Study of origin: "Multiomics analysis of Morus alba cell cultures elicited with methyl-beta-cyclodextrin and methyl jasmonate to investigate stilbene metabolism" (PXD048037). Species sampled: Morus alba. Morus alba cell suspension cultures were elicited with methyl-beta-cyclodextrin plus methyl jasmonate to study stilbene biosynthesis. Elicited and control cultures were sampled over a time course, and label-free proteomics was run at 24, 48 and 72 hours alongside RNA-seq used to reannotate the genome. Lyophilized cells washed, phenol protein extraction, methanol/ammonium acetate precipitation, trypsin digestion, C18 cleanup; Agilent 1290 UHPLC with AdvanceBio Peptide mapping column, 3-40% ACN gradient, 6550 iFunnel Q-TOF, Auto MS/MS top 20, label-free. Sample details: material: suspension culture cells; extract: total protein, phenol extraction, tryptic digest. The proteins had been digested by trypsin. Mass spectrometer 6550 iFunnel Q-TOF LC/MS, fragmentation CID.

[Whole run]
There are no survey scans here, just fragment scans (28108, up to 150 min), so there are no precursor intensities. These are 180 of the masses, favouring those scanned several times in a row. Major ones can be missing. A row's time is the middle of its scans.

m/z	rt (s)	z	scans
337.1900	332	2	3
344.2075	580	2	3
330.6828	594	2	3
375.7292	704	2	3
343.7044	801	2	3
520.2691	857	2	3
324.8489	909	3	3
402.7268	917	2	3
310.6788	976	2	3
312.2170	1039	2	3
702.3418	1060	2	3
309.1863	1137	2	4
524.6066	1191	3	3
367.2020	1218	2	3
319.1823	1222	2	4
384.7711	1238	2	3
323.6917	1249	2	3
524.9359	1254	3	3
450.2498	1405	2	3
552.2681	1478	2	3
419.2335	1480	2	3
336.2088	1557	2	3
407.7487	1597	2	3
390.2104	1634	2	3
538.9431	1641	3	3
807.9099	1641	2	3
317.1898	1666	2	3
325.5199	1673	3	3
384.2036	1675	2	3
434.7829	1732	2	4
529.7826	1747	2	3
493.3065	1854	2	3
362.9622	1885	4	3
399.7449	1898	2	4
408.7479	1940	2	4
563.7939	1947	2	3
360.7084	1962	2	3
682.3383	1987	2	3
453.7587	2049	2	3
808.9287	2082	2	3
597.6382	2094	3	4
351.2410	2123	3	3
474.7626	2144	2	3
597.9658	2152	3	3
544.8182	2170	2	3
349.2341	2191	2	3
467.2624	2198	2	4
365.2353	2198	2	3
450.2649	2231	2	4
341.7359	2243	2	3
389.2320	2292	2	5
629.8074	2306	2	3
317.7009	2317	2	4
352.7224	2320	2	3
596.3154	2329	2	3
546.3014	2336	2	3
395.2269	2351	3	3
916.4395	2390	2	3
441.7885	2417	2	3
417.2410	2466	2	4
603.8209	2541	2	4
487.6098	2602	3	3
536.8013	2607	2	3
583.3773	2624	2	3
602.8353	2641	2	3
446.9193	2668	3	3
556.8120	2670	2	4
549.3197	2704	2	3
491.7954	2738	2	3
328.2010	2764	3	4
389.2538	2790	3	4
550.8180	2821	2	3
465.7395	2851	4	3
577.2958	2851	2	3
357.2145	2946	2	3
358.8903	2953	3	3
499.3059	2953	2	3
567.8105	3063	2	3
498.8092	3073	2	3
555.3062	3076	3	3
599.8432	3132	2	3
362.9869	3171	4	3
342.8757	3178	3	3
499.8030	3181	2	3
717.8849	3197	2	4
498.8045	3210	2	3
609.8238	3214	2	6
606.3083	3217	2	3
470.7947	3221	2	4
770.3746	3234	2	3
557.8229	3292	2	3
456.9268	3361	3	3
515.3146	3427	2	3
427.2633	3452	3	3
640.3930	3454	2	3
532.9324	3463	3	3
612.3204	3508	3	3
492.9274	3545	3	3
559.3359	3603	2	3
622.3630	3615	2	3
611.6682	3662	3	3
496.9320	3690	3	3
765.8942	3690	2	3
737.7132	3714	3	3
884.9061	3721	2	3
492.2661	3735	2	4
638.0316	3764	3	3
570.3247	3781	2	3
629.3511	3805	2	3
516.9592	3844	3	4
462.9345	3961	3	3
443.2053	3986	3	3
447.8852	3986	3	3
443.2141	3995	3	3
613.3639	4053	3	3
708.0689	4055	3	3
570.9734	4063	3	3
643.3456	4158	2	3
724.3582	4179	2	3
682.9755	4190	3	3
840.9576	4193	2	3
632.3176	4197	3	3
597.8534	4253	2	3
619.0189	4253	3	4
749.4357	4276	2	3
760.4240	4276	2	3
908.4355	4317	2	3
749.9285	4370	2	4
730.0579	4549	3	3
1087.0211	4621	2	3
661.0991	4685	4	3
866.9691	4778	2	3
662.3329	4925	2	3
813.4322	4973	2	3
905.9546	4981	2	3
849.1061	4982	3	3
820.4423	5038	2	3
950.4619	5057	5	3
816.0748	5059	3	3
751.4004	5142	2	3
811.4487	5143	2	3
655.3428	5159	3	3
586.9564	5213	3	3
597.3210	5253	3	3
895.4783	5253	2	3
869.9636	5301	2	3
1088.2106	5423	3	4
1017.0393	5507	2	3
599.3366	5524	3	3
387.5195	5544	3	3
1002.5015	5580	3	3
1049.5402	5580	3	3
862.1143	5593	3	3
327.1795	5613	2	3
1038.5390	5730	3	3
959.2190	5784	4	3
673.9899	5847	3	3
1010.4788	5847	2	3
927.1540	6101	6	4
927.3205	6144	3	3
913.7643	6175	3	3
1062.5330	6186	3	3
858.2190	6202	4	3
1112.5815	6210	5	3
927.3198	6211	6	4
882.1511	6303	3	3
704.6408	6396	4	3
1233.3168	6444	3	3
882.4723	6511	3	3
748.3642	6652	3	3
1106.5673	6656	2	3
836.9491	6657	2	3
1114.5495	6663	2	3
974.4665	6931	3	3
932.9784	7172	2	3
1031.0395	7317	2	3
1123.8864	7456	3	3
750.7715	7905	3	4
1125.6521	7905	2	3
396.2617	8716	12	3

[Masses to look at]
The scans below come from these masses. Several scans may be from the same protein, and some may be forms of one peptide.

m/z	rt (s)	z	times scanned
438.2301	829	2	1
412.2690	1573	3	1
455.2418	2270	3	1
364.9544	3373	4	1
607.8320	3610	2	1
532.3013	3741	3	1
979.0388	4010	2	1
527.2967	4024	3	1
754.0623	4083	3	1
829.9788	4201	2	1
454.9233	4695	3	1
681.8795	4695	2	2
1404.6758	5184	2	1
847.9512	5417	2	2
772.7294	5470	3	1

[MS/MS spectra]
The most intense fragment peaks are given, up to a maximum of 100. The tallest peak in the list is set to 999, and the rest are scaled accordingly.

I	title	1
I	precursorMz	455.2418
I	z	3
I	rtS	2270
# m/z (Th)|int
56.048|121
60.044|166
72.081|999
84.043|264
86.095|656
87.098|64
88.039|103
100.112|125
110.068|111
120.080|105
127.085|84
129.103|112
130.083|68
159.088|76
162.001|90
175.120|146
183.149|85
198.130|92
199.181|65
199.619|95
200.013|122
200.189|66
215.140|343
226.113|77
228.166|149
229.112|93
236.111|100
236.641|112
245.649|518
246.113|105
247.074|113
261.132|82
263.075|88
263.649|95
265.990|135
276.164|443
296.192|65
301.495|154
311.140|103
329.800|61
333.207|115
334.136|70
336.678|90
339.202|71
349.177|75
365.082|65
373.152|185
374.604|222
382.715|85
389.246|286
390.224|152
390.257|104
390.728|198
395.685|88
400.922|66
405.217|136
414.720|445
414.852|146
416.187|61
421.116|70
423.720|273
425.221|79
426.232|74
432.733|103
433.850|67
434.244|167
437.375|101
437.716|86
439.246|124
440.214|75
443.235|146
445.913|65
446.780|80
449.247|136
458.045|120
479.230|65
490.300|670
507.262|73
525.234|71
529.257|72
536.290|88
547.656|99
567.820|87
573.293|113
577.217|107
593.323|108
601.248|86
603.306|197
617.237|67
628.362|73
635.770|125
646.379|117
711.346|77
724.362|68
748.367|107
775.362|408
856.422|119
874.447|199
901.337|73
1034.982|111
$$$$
Ions assigned: 175.120 = y1 +R, 276.164 = y2 +T, 389.246 = y3 +I, 490.300 = y4 +T, 245.649 = y4(2+), 646.379 = y6 +GV, 228.166 = b2 +KV, 603.306 = b5 +DM(ox)L, 775.362 = b7 +DG, 874.447 = b8 +V, 437.716 = b8(2+), 236.641 = y4-H2O(2+), 628.362 = y6-H2O, 426.232 = b4-CH4SO, 856.422 = b8-H2O, 479.230 = b9-H2O(2+), 449.247 = parent-H2O(3+), 72.081 = Imm-V, 86.095 = Imm-L/I, 88.039 = Imm-D, 87.098 = Imm-L/I iso1
Plausible peptides:
1) KVDM(ox)LDGVTITR	very likely, 90%
From: 60S ribosomal protein L9 (L484_000672, W9SMP3, Morus notabilis)

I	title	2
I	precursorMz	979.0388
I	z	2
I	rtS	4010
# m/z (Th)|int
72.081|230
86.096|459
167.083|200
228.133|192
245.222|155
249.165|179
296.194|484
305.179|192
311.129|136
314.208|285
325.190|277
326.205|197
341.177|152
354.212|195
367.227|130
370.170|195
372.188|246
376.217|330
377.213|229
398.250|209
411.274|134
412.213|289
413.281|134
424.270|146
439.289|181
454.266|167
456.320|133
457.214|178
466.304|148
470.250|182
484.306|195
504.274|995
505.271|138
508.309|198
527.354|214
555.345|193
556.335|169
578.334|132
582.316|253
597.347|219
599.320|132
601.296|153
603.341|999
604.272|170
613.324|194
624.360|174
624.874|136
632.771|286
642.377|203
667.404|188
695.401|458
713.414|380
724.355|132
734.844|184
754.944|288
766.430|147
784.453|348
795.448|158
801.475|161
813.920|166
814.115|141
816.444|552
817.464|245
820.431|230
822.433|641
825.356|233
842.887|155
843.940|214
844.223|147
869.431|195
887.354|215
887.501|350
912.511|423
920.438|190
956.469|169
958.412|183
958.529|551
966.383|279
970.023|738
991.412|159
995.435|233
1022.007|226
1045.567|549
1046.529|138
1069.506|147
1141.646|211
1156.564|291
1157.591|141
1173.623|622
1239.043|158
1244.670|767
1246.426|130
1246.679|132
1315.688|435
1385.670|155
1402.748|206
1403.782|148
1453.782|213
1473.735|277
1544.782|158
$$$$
Ions assigned: 305.179 = y3 +GTK, 376.217 = y4 +A, 504.274 = y5 +Q, 603.341 = y6 +V, 816.444 = y8 +NV, 887.501 = y9 +A, 958.529 = y10 +A, 1045.567 = y11 +S, 1173.623 = y12 +Q, 1244.670 = y13 +A, 1315.688 = y14 +A, 1402.748 = y15 +S, 1473.735 = y16 +A, 1544.782 = y17 +A, 822.433 = y18(2+) +V, 314.208 = b3 +LSL, 413.281 = b4 +V, 484.306 = b5 +A, 555.345 = b6 +A, 642.377 = b7 +S, 713.414 = b8 +A, 784.453 = b9 +A, 912.511 = b10 +Q, 1453.782 = b16, 1385.670 = y15-NH3, 813.920 = y18-NH3(2+), 296.194 = b3-H2O, 466.304 = b5-H2O, 624.360 = b7-H2O, 695.401 = b8-H2O, 766.430 = b9-H2O, 527.354 = a6, 970.023 = parent-H2O(2+), 228.133 = internal VQ, 72.081 = Imm-V, 86.096 = Imm-L/I
Plausible peptides:
1) LSLVAASAAQSAANVVQAGTK	near certain, 99%
From: ADP-ribosylation factor GTPase-activating protein AGD7 (L484_021321, W9SIL7, Morus notabilis)

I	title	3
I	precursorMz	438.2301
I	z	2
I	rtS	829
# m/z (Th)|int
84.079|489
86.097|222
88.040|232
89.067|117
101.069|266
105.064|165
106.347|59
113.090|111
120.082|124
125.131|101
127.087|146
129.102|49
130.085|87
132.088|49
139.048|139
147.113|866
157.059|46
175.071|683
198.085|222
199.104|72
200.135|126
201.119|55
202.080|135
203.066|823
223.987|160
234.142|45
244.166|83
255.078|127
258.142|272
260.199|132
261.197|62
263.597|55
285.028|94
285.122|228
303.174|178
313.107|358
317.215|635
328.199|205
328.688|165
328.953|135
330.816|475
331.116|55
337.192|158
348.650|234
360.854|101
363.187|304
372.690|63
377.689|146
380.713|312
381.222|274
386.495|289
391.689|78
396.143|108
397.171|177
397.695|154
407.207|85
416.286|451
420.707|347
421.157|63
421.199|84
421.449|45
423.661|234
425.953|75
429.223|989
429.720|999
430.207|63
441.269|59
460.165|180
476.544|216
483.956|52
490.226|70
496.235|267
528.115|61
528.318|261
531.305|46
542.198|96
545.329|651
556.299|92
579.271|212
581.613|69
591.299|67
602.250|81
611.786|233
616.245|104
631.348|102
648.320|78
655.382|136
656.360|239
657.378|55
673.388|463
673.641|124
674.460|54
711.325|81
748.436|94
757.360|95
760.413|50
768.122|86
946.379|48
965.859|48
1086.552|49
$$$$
Ions assigned: 147.113 = y1 +K, 260.199 = y2 +L, 317.215 = y3 +G, 416.286 = y4 +V, 545.329 = y5 +E, 673.388 = y6 +Q, 337.192 = y6(2+), 760.413 = y7 +S, 380.713 = y7(2+), 203.066 = b2 +DS, 460.165 = b4 +QE, 616.245 = b6 +VG, 129.102 = y1-H2O, 130.085 = y1-NH3, 200.135 = y4-NH3(2+), 655.382 = y6-H2O, 656.360 = y6-NH3, 328.688 = y6-NH3(2+), 711.325 = b7-H2O, 88.040 = a1, 175.071 = a2, 429.223 = parent-H2O(2+), 429.720 = parent-NH3(2+), 86.097 = Imm-L/I, 101.069 = Imm-Q
Plausible peptides:
1) DSQEVGLK	near certain, 99%
From: YTH domain-containing family protein (L484_003931, W9QYM7, Morus notabilis)

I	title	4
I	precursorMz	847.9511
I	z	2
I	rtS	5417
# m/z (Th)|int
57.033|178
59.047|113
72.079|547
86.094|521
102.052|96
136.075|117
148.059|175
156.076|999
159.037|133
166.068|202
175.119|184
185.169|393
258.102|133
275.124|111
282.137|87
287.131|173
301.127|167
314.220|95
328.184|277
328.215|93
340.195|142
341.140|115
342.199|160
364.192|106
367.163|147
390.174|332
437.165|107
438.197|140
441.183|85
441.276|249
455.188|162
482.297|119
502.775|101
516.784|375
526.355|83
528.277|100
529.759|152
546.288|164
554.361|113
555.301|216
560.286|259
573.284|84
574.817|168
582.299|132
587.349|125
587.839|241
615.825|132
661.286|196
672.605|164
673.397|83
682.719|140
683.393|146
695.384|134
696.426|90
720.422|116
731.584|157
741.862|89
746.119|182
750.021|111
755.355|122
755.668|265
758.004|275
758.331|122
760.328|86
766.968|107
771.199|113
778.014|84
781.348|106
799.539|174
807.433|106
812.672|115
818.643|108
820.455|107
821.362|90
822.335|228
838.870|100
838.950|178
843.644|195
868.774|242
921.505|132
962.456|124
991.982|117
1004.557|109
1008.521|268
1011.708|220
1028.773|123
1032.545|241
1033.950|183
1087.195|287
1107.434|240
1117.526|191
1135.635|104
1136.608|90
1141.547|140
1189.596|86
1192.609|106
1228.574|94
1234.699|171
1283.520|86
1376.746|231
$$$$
Ions assigned: no ion series assigned
Plausible peptides: unassigned

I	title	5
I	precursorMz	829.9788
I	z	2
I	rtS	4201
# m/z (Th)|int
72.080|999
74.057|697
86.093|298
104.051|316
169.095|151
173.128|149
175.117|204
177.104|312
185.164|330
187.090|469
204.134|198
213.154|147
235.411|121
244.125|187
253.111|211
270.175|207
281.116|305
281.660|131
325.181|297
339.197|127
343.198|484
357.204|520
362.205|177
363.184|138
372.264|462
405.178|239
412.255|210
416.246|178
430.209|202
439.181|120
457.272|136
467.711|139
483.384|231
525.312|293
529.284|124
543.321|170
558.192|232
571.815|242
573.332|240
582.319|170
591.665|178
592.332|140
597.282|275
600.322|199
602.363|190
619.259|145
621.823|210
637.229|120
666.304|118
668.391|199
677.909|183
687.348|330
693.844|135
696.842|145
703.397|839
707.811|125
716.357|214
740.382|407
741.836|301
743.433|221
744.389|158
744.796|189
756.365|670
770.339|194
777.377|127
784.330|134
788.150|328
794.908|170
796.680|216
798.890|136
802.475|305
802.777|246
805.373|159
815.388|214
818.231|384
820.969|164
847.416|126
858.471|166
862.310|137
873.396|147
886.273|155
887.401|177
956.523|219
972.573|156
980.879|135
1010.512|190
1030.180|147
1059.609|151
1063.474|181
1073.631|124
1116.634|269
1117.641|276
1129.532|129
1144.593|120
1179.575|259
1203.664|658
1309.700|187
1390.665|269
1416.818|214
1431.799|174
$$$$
Ions assigned: 175.117 = y1 +R, 602.363 = y5, 703.397 = y6 +T, 802.475 = y7 +V, 972.573 = y9 +GI, 1059.609 = y10 +S, 1116.634 = y11 +G, 1203.664 = y12 +S, 244.125 = b3 +GVS, 343.198 = b4 +V, 543.321 = b6 +LS, 744.389 = b9 +GSG, 956.523 = b11 +IV, 325.181 = b4-H2O, 525.312 = b6-H2O, 582.319 = b7-H2O, 820.969 = parent-H2O(2+), 72.080 = Imm-V, 86.093 = Imm-L/I, 1117.641 = y11 iso1
Plausible peptides:
1) GVSVLSGSGIVTNVTLR	near certain, 99%
From: AT-hook motif nuclear-localized protein (L484_025356, W9R2C7, Morus notabilis)

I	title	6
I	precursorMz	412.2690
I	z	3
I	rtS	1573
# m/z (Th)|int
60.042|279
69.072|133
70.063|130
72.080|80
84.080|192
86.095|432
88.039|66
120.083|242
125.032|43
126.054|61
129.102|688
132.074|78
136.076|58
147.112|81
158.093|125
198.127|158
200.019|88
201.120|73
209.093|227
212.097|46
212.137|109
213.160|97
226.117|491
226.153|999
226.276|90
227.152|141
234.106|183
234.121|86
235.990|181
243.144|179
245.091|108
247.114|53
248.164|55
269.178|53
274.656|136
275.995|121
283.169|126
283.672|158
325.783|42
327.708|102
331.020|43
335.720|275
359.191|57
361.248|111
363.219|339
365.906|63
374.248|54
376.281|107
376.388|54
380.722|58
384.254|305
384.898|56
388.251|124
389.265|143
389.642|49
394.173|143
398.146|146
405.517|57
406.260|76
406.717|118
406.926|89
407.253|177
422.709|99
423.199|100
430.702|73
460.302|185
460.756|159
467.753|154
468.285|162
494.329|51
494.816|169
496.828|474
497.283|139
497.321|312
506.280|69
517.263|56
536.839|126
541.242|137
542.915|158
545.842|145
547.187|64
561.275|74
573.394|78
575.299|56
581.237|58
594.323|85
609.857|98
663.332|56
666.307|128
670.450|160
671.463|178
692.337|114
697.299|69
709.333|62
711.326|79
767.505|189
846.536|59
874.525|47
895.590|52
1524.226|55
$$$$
Ions assigned: 147.112 = y1 +K, 248.164 = y2 +T, 361.248 = y3 +I, 573.394 = y5 +IV, 670.450 = y6 +P, 767.505 = y7 +P, 384.254 = y7(2+), 895.590 = y8 +K, 496.828 = y9(2+) +P, 243.144 = b2 +NK, 468.285 = b4 +PK, 388.251 = b7(2+) +PPI, 494.329 = b9(2+) +VI, 129.102 = y1-H2O, 226.117 = b2-NH3, 406.260 = parent-H2O(3+), 70.063 = Imm-P, 72.080 = Imm-V, 84.080 = Imm-K-NH3, 86.095 = Imm-L/I
Plausible peptides:
1) NKPKPPIVITK	near certain, 99%
From: AT-hook motif nuclear-localized protein (L484_025356, W9R2C7, Morus notabilis)

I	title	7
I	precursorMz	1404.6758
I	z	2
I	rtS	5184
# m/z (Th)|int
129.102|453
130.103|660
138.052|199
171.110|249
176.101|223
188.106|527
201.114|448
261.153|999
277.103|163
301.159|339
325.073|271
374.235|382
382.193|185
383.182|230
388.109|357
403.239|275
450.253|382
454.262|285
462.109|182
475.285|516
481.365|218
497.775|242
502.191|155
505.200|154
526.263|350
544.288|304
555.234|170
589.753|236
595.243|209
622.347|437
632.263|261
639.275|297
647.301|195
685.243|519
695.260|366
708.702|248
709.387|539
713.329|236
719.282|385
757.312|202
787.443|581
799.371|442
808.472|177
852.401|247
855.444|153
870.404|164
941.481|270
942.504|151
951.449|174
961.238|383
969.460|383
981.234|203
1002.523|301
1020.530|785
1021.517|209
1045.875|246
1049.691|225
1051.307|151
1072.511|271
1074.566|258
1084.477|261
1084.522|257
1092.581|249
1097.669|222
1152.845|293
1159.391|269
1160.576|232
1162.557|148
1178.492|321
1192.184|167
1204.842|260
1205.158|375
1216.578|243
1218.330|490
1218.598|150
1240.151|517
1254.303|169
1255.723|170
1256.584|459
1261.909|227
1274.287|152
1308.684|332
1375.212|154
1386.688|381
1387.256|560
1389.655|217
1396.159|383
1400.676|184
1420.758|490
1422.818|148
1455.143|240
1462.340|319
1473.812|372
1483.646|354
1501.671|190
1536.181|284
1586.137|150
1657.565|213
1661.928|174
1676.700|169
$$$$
Ions assigned: 261.153 = y3 +GGK, 374.235 = y4 +I, 475.285 = y5 +T, 622.347 = y6 +F, 709.387 = y7 +S, 808.472 = y8 +V, 1020.530 = y10 +PD, 1420.758 = y14, 526.263 = b5, 799.371 = b8 +GES, 870.404 = b9 +A, 969.460 = b10 +V, 1084.477 = b11 +D, 1501.671 = b15, 129.102 = y1-H2O, 1002.523 = y10-H2O, 852.401 = b9-H2O, 951.449 = b10-H2O, 1483.646 = b15-H2O, 1396.159 = parent-NH3(2+), 502.191 = internal PMGES, 647.301 = internal PDVSFT
Plausible peptides:
1) LPSPMGESAVDC(cam)GSLSSLPDVSFTIGGK	near certain, 99%
From: Aspartic proteinase (L484_008067, W9RRG4, Morus notabilis)

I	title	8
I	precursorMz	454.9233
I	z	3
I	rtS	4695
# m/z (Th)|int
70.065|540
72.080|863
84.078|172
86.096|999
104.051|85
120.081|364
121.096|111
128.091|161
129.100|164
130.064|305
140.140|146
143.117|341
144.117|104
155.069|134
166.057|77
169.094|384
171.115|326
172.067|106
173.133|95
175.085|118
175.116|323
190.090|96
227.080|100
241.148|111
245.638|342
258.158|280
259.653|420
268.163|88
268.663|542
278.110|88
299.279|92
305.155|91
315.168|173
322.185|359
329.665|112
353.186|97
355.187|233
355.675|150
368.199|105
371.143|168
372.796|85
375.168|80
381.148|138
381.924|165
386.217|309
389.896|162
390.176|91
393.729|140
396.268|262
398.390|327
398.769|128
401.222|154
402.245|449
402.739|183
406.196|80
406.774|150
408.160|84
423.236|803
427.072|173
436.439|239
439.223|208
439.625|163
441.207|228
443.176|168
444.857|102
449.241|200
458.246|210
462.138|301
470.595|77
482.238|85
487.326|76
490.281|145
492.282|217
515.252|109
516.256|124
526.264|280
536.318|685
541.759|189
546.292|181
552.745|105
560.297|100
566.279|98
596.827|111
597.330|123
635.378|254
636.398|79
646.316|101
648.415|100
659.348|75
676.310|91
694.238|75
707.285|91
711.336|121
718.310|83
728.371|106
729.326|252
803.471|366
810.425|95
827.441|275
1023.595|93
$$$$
Ions assigned: 175.116 = y1 +R, 322.185 = y2 +F, 423.236 = y3 +T, 536.318 = y4 +I, 268.663 = y4(2+), 635.378 = y5 +V, 803.471 = y7 +PA, 402.245 = y7(2+), 596.827 = y11(2+), 171.115 = b2 +GL, 728.371 = b8, 827.441 = b9 +V, 259.653 = y4-H2O(2+), 393.729 = y7-NH3(2+), 711.336 = b8-NH3, 810.425 = b9-NH3, 143.117 = a2, 449.241 = parent-NH3(3+), 268.163 = internal PAV, 390.176 = internal FNGA, 70.065 = Imm-P, 72.080 = Imm-V, 86.096 = Imm-L/I, 120.081 = Imm-F, 597.330 = y11(2+) iso1
Plausible peptides:
1) GLFNGAPAVITFR	near certain, 99%
From: Translocon-associated protein subunit beta (L484_008714, W9R8U7, Morus notabilis)

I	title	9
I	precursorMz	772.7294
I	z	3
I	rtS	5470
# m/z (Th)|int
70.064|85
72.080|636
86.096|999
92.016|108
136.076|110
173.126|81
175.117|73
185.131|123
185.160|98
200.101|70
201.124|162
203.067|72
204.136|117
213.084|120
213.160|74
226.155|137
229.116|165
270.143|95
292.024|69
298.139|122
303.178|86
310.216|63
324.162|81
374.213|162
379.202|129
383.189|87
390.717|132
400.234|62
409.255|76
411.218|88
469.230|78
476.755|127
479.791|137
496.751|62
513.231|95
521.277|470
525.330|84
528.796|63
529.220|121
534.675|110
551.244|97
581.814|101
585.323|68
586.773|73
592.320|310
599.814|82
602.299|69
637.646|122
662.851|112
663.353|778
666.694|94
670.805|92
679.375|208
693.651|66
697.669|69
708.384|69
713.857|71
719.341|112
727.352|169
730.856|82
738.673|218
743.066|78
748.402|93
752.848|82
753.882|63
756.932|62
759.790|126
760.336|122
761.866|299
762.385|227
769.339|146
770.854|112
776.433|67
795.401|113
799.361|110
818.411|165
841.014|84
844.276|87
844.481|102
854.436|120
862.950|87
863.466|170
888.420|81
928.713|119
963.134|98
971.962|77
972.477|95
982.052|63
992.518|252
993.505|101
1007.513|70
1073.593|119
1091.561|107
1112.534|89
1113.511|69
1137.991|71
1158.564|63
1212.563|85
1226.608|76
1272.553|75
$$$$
Ions assigned: 175.117 = y1 +R, 303.178 = y2 +Q, 374.213 = y3 +A, 521.277 = y4 +F, 592.320 = y5 +A, 663.353 = y6 +A, 776.433 = y7 +I, 863.466 = y8 +S, 992.518 = y9 +E, 324.162 = b3 +SHV, 679.375 = b6 +LEI, 1112.534 = b11, 662.851 = b13(2+) +IV, 727.352 = b14(2+) +E, 862.950 = b17(2+) +SIA, 1007.513 = b20(2+) +AFA, 1073.593 = y10-H2O, 748.402 = b7-H2O, 761.866 = b15-H2O(2+), 818.411 = b16-H2O(2+), 173.126 = internal IS-CO, 200.101 = internal AQ, 201.124 = internal IS, 203.067 = internal SD, 213.160 = internal VL, 229.116 = internal DI, 72.080 = Imm-V, 86.096 = Imm-L/I
Plausible peptides:
1) SHVLEISSGSDIVESIAAFAQR	near certain, 99%
From: AT-hook motif nuclear-localized protein (L484_025356, W9R2C7, Morus notabilis)

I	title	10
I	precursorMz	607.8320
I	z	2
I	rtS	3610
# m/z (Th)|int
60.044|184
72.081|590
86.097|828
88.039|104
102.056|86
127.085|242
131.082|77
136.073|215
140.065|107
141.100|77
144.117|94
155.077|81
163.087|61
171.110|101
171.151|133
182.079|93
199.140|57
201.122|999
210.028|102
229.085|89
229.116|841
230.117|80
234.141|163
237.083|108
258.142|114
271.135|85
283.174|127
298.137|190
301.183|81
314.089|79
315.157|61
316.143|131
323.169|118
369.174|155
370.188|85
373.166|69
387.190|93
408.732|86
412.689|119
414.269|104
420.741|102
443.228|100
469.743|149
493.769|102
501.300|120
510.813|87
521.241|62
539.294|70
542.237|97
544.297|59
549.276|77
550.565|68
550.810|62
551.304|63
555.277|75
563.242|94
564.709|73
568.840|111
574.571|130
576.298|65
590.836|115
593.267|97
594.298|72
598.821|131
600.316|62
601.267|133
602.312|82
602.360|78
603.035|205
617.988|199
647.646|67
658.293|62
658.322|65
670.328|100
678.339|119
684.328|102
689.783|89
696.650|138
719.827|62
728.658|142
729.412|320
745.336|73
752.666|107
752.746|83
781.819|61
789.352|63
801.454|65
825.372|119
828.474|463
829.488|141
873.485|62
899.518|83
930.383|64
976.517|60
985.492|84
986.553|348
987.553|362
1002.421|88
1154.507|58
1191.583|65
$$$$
Ions assigned: no ion series assigned
Plausible peptides: not identified

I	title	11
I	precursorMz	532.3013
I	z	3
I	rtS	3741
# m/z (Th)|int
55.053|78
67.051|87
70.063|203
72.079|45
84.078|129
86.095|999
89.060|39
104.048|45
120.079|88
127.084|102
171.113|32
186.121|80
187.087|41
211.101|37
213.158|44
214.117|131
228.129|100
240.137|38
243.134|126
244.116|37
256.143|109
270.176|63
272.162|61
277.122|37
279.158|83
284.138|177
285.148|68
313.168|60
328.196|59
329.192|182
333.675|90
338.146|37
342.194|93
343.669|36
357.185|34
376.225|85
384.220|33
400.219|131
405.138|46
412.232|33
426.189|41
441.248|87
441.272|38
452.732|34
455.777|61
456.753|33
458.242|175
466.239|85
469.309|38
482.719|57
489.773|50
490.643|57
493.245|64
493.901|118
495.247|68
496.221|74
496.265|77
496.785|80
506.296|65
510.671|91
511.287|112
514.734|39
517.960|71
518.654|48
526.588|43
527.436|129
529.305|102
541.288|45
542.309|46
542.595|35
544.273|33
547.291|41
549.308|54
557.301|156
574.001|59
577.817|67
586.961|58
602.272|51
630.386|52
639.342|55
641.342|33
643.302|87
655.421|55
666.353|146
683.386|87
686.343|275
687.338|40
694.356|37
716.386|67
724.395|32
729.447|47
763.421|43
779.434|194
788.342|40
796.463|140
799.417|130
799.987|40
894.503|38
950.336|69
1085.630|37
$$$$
Ions assigned: 329.192 = y3 +GPR, 458.242 = y4 +E, 557.301 = y5 +V, 279.158 = y5(2+), 686.343 = y6 +E, 799.417 = y7 +I, 400.219 = y7(2+), 456.753 = y8(2+) +I, 542.309 = y9(2+) +K(carb), 441.248 = b4, 683.386 = b6 +AK(carb), 342.194 = b6(2+), 796.463 = b7 +I, 894.503 = y8-H2O, 495.247 = b5-NH3, 666.353 = b6-NH3, 779.434 = b7-NH3, 511.287 = b9-NH3(2+), 186.121 = internal NV-CO, 214.117 = internal NV, 243.134 = internal IE, 357.185 = internal NAK(carb), 469.309 = internal AK(carb)II, 70.063 = Imm-P, 72.079 = Imm-V, 86.095 = Imm-L/I
Plausible peptides:
1) INVNAK(carb)IIEVEGPR	very likely, 90%
From: 60S ribosomal protein L9 (L484_000672, W9SMP3, Morus notabilis)

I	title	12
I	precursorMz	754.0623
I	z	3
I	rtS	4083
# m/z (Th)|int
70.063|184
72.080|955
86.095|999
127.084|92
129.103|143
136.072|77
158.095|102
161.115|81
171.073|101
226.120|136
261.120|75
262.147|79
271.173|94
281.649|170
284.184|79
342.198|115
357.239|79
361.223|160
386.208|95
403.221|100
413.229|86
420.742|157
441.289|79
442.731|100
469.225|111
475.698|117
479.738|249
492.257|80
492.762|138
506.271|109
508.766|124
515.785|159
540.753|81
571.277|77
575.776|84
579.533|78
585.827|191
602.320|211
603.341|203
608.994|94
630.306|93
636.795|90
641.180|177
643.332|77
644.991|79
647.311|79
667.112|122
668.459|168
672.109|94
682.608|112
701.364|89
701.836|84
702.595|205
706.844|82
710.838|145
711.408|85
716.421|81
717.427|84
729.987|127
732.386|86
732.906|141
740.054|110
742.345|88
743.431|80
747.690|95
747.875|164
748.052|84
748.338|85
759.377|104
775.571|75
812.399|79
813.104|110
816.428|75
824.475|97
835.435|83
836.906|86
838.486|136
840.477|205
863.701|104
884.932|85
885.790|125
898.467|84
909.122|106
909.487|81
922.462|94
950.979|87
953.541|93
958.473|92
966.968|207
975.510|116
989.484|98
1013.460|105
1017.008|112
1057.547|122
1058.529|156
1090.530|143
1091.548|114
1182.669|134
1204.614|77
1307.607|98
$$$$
Ions assigned: 262.147 = y2 +SR, 361.223 = y3 +V, 603.341 = y5 +EL, 716.421 = y6 +I, 975.510 = y9 +GSD, 1090.530 = y10 +D, 602.320 = y11(2+) +L, 958.473 = b8, 479.738 = b8(2+), 1057.547 = b9 +V, 585.827 = b10(2+) +L, 643.332 = b11(2+) +D, 158.095 = y1-NH3, 706.844 = b13-NH3(2+), 884.932 = b16-H2O(2+), 748.052 = parent-H2O(3+), 342.198 = internal ELV, 72.080 = Imm-V, 86.095 = Imm-L/I
Plausible peptides:
1) SDKVK(carb)DELVLDGSDIELVSR	long shot, 15%
2) SDK(carb)VKDELVLDGSDIELVSR	long shot, 10%
3) (carb)-SDKVKDELVLDGSDIELVSR	long shot, 5%
From: 60S ribosomal protein L9 (L484_000672, W9SMP3, Morus notabilis), if the peptide is right

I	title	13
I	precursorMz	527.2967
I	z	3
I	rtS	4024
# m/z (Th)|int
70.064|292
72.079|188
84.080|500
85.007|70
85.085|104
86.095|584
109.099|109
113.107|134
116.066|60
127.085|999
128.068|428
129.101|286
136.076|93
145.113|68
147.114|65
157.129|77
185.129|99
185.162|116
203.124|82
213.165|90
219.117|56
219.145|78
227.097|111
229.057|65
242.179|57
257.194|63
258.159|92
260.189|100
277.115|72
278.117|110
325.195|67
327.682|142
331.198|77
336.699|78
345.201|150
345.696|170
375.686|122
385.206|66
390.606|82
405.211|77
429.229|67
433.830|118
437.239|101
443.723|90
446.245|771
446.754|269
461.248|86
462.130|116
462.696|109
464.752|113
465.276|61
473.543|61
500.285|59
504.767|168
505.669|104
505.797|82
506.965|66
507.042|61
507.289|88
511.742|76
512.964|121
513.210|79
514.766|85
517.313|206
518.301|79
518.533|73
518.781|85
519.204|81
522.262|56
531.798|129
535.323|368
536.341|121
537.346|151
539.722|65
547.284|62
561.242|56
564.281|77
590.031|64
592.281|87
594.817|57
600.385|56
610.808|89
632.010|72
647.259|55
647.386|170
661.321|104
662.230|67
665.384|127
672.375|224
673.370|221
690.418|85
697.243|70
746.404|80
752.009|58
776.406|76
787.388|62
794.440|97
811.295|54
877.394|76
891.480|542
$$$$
Ions assigned: 147.114 = y1 +K, 536.341 = y4 +YIL, 665.384 = y5 +E, 794.440 = y6 +E, 891.480 = y7 +P, 446.245 = y7(2+), 531.798 = y8(2+) +K(carb), 405.211 = b3 +KFE, 518.301 = b4 +L, 345.201 = b5(2+) +K(carb), 129.101 = y1-H2O, 647.386 = y5-H2O, 776.406 = y6-H2O, 437.239 = y7-H2O(2+), 258.159 = b2-H2O, 500.285 = b4-H2O, 672.375 = b5-NH3, 519.204 = internal PEEY, 70.064 = Imm-P, 84.080 = Imm-K-NH3, 86.095 = Imm-L/I, 136.076 = Imm-Y
Plausible peptides:
1) KFELK(carb)PEEYILK	very likely, 90%
From: Aspartic proteinase (L484_008067, W9RRG4, Morus notabilis)

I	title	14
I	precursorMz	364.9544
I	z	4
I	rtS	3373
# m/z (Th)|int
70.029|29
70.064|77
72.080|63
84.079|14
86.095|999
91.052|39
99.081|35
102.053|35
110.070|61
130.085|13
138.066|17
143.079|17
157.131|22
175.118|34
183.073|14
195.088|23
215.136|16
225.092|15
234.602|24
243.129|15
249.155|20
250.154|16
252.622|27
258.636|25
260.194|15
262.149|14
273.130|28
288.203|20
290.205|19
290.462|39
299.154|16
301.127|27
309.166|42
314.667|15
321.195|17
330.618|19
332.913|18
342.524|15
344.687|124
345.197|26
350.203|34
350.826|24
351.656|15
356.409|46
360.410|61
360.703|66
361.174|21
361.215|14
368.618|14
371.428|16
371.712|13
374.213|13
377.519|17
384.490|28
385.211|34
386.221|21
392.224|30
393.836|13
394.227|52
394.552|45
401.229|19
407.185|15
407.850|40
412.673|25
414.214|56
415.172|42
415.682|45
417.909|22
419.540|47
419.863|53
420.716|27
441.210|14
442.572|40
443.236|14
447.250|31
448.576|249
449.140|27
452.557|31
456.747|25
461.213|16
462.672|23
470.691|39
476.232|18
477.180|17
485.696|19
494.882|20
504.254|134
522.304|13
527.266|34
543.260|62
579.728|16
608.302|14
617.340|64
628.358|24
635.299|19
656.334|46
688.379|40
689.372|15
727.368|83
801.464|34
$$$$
Ions assigned: 504.254 = y4, 617.340 = y5 +L, 688.379 = y6 +A, 344.687 = y6(2+), 801.464 = y7 +I, 401.229 = y7(2+), 522.304 = y9(2+) +LE, 394.227 = y10(3+) +H, 448.576 = y11(3+) +Y, 414.214 = b3 +LYH, 656.334 = b5 +LE, 385.211 = b6(2+) +I, 130.085 = y1-NH3, 456.747 = y8-H2O(2+), 249.155 = a2, 386.221 = a3, 360.703 = parent-NH3(4+), 195.088 = internal GH, 301.127 = internal YH, 86.095 = Imm-L/I, 110.070 = Imm-H
Plausible peptides:
1) LYHLEIALGHYK	near certain, 99%
From: Glutathione S-transferase (L484_027200, W9S168, Morus notabilis)

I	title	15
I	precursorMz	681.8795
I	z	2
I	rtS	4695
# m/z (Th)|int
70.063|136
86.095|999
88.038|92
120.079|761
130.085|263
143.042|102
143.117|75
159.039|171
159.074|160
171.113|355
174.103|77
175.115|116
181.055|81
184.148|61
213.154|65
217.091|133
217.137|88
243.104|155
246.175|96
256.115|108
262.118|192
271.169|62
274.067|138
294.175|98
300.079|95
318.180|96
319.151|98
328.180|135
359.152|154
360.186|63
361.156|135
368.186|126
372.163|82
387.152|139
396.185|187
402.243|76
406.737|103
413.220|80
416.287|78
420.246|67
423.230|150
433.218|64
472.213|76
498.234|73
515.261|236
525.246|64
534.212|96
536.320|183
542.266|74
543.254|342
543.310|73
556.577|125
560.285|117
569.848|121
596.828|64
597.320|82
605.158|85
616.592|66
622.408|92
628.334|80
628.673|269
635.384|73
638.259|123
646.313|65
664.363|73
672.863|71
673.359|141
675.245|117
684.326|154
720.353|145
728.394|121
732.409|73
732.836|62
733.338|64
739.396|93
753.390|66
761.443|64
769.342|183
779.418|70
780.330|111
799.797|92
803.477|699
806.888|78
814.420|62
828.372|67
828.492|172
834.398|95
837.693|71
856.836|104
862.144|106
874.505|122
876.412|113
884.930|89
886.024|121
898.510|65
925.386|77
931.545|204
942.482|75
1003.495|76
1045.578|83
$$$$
Same neutral mass as scan 8, at another charge and at about the same time. The peaks in common include scan 8's b2, y3, y4, y5, y7, y7(2+) and y11(2+).
Ions assigned: 423.230 = y3 +TFR, 536.320 = y4 +I, 635.384 = y5 +V, 803.477 = y7 +PA, 402.243 = y7(2+), 874.505 = y8 +A, 931.545 = y9 +G, 1045.578 = y10 +N, 596.828 = y11(2+) +F, 171.113 = b2 +GL, 318.180 = b3 +F, 560.285 = b6 +NGA, 472.213 = b5-NH3, 542.266 = b6-H2O, 543.254 = b6-NH3, 143.117 = a2, 672.863 = parent-H2O(2+), 673.359 = parent-NH3(2+), 70.063 = Imm-P, 86.095 = Imm-L/I, 120.079 = Imm-F
Plausible peptides:
1) GLFNGAPAVITFR	near certain, 99%
From: Translocon-associated protein subunit beta (L484_008714, W9R8U7, Morus notabilis)

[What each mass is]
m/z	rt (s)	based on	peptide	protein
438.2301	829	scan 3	DSQEVGLK	YTH domain-containing family protein (W9QYM7)
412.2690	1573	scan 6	NKPKPPIVITK	AT-hook motif nuclear-localized protein (W9R2C7)
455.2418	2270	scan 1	KVDM(ox)LDGVTITR	60S ribosomal protein L9 (W9SMP3)
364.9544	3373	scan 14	LYHLEIALGHYK	Glutathione S-transferase (W9S168)
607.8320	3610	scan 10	unknown	-
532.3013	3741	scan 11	INVNAK(carb)IIEVEGPR	60S ribosomal protein L9 (W9SMP3)
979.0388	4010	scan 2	LSLVAASAAQSAANVVQAGTK	ADP-ribosylation factor GTPase-activating protein AGD7 (W9SIL7)
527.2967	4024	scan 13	KFELK(carb)PEEYILK	Aspartic proteinase (W9RRG4)
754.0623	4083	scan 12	SDKVK(carb)DELVLDGSDIELVSR (only a guess)	60S ribosomal protein L9 (W9SMP3), if the peptide is right
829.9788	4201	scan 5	GVSVLSGSGIVTNVTLR	AT-hook motif nuclear-localized protein (W9R2C7)
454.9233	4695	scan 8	GLFNGAPAVITFR	Translocon-associated protein subunit beta (W9R8U7)
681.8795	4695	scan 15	GLFNGAPAVITFR	Translocon-associated protein subunit beta (W9R8U7)
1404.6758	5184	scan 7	LPSPMGESAVDC(cam)GSLSSLPDVSFTIGGK	Aspartic proteinase (W9RRG4)
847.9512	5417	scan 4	unknown	-
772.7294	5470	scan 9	SHVLEISSGSDIVESIAAFAQR	AT-hook motif nuclear-localized protein (W9R2C7)

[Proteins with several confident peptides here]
- Scans 1 and 11: 2 peptides of 60S ribosomal protein L9 (L484_000672, W9SMP3, Morus notabilis). These scans cover residues 18-31 and 128-139 of its 194 residues. Scan 12 may belong here too.
- Scans 5, 6 and 9: 3 peptides of AT-hook motif nuclear-localized protein (L484_025356, W9R2C7, Morus notabilis). These scans cover residues 89-99, 107-128 and 132-148 of its 309 residues.
- Scans 7 and 13: 2 peptides of Aspartic proteinase (L484_008067, W9RRG4, Morus notabilis). These scans cover residues 422-461 of its 514 residues.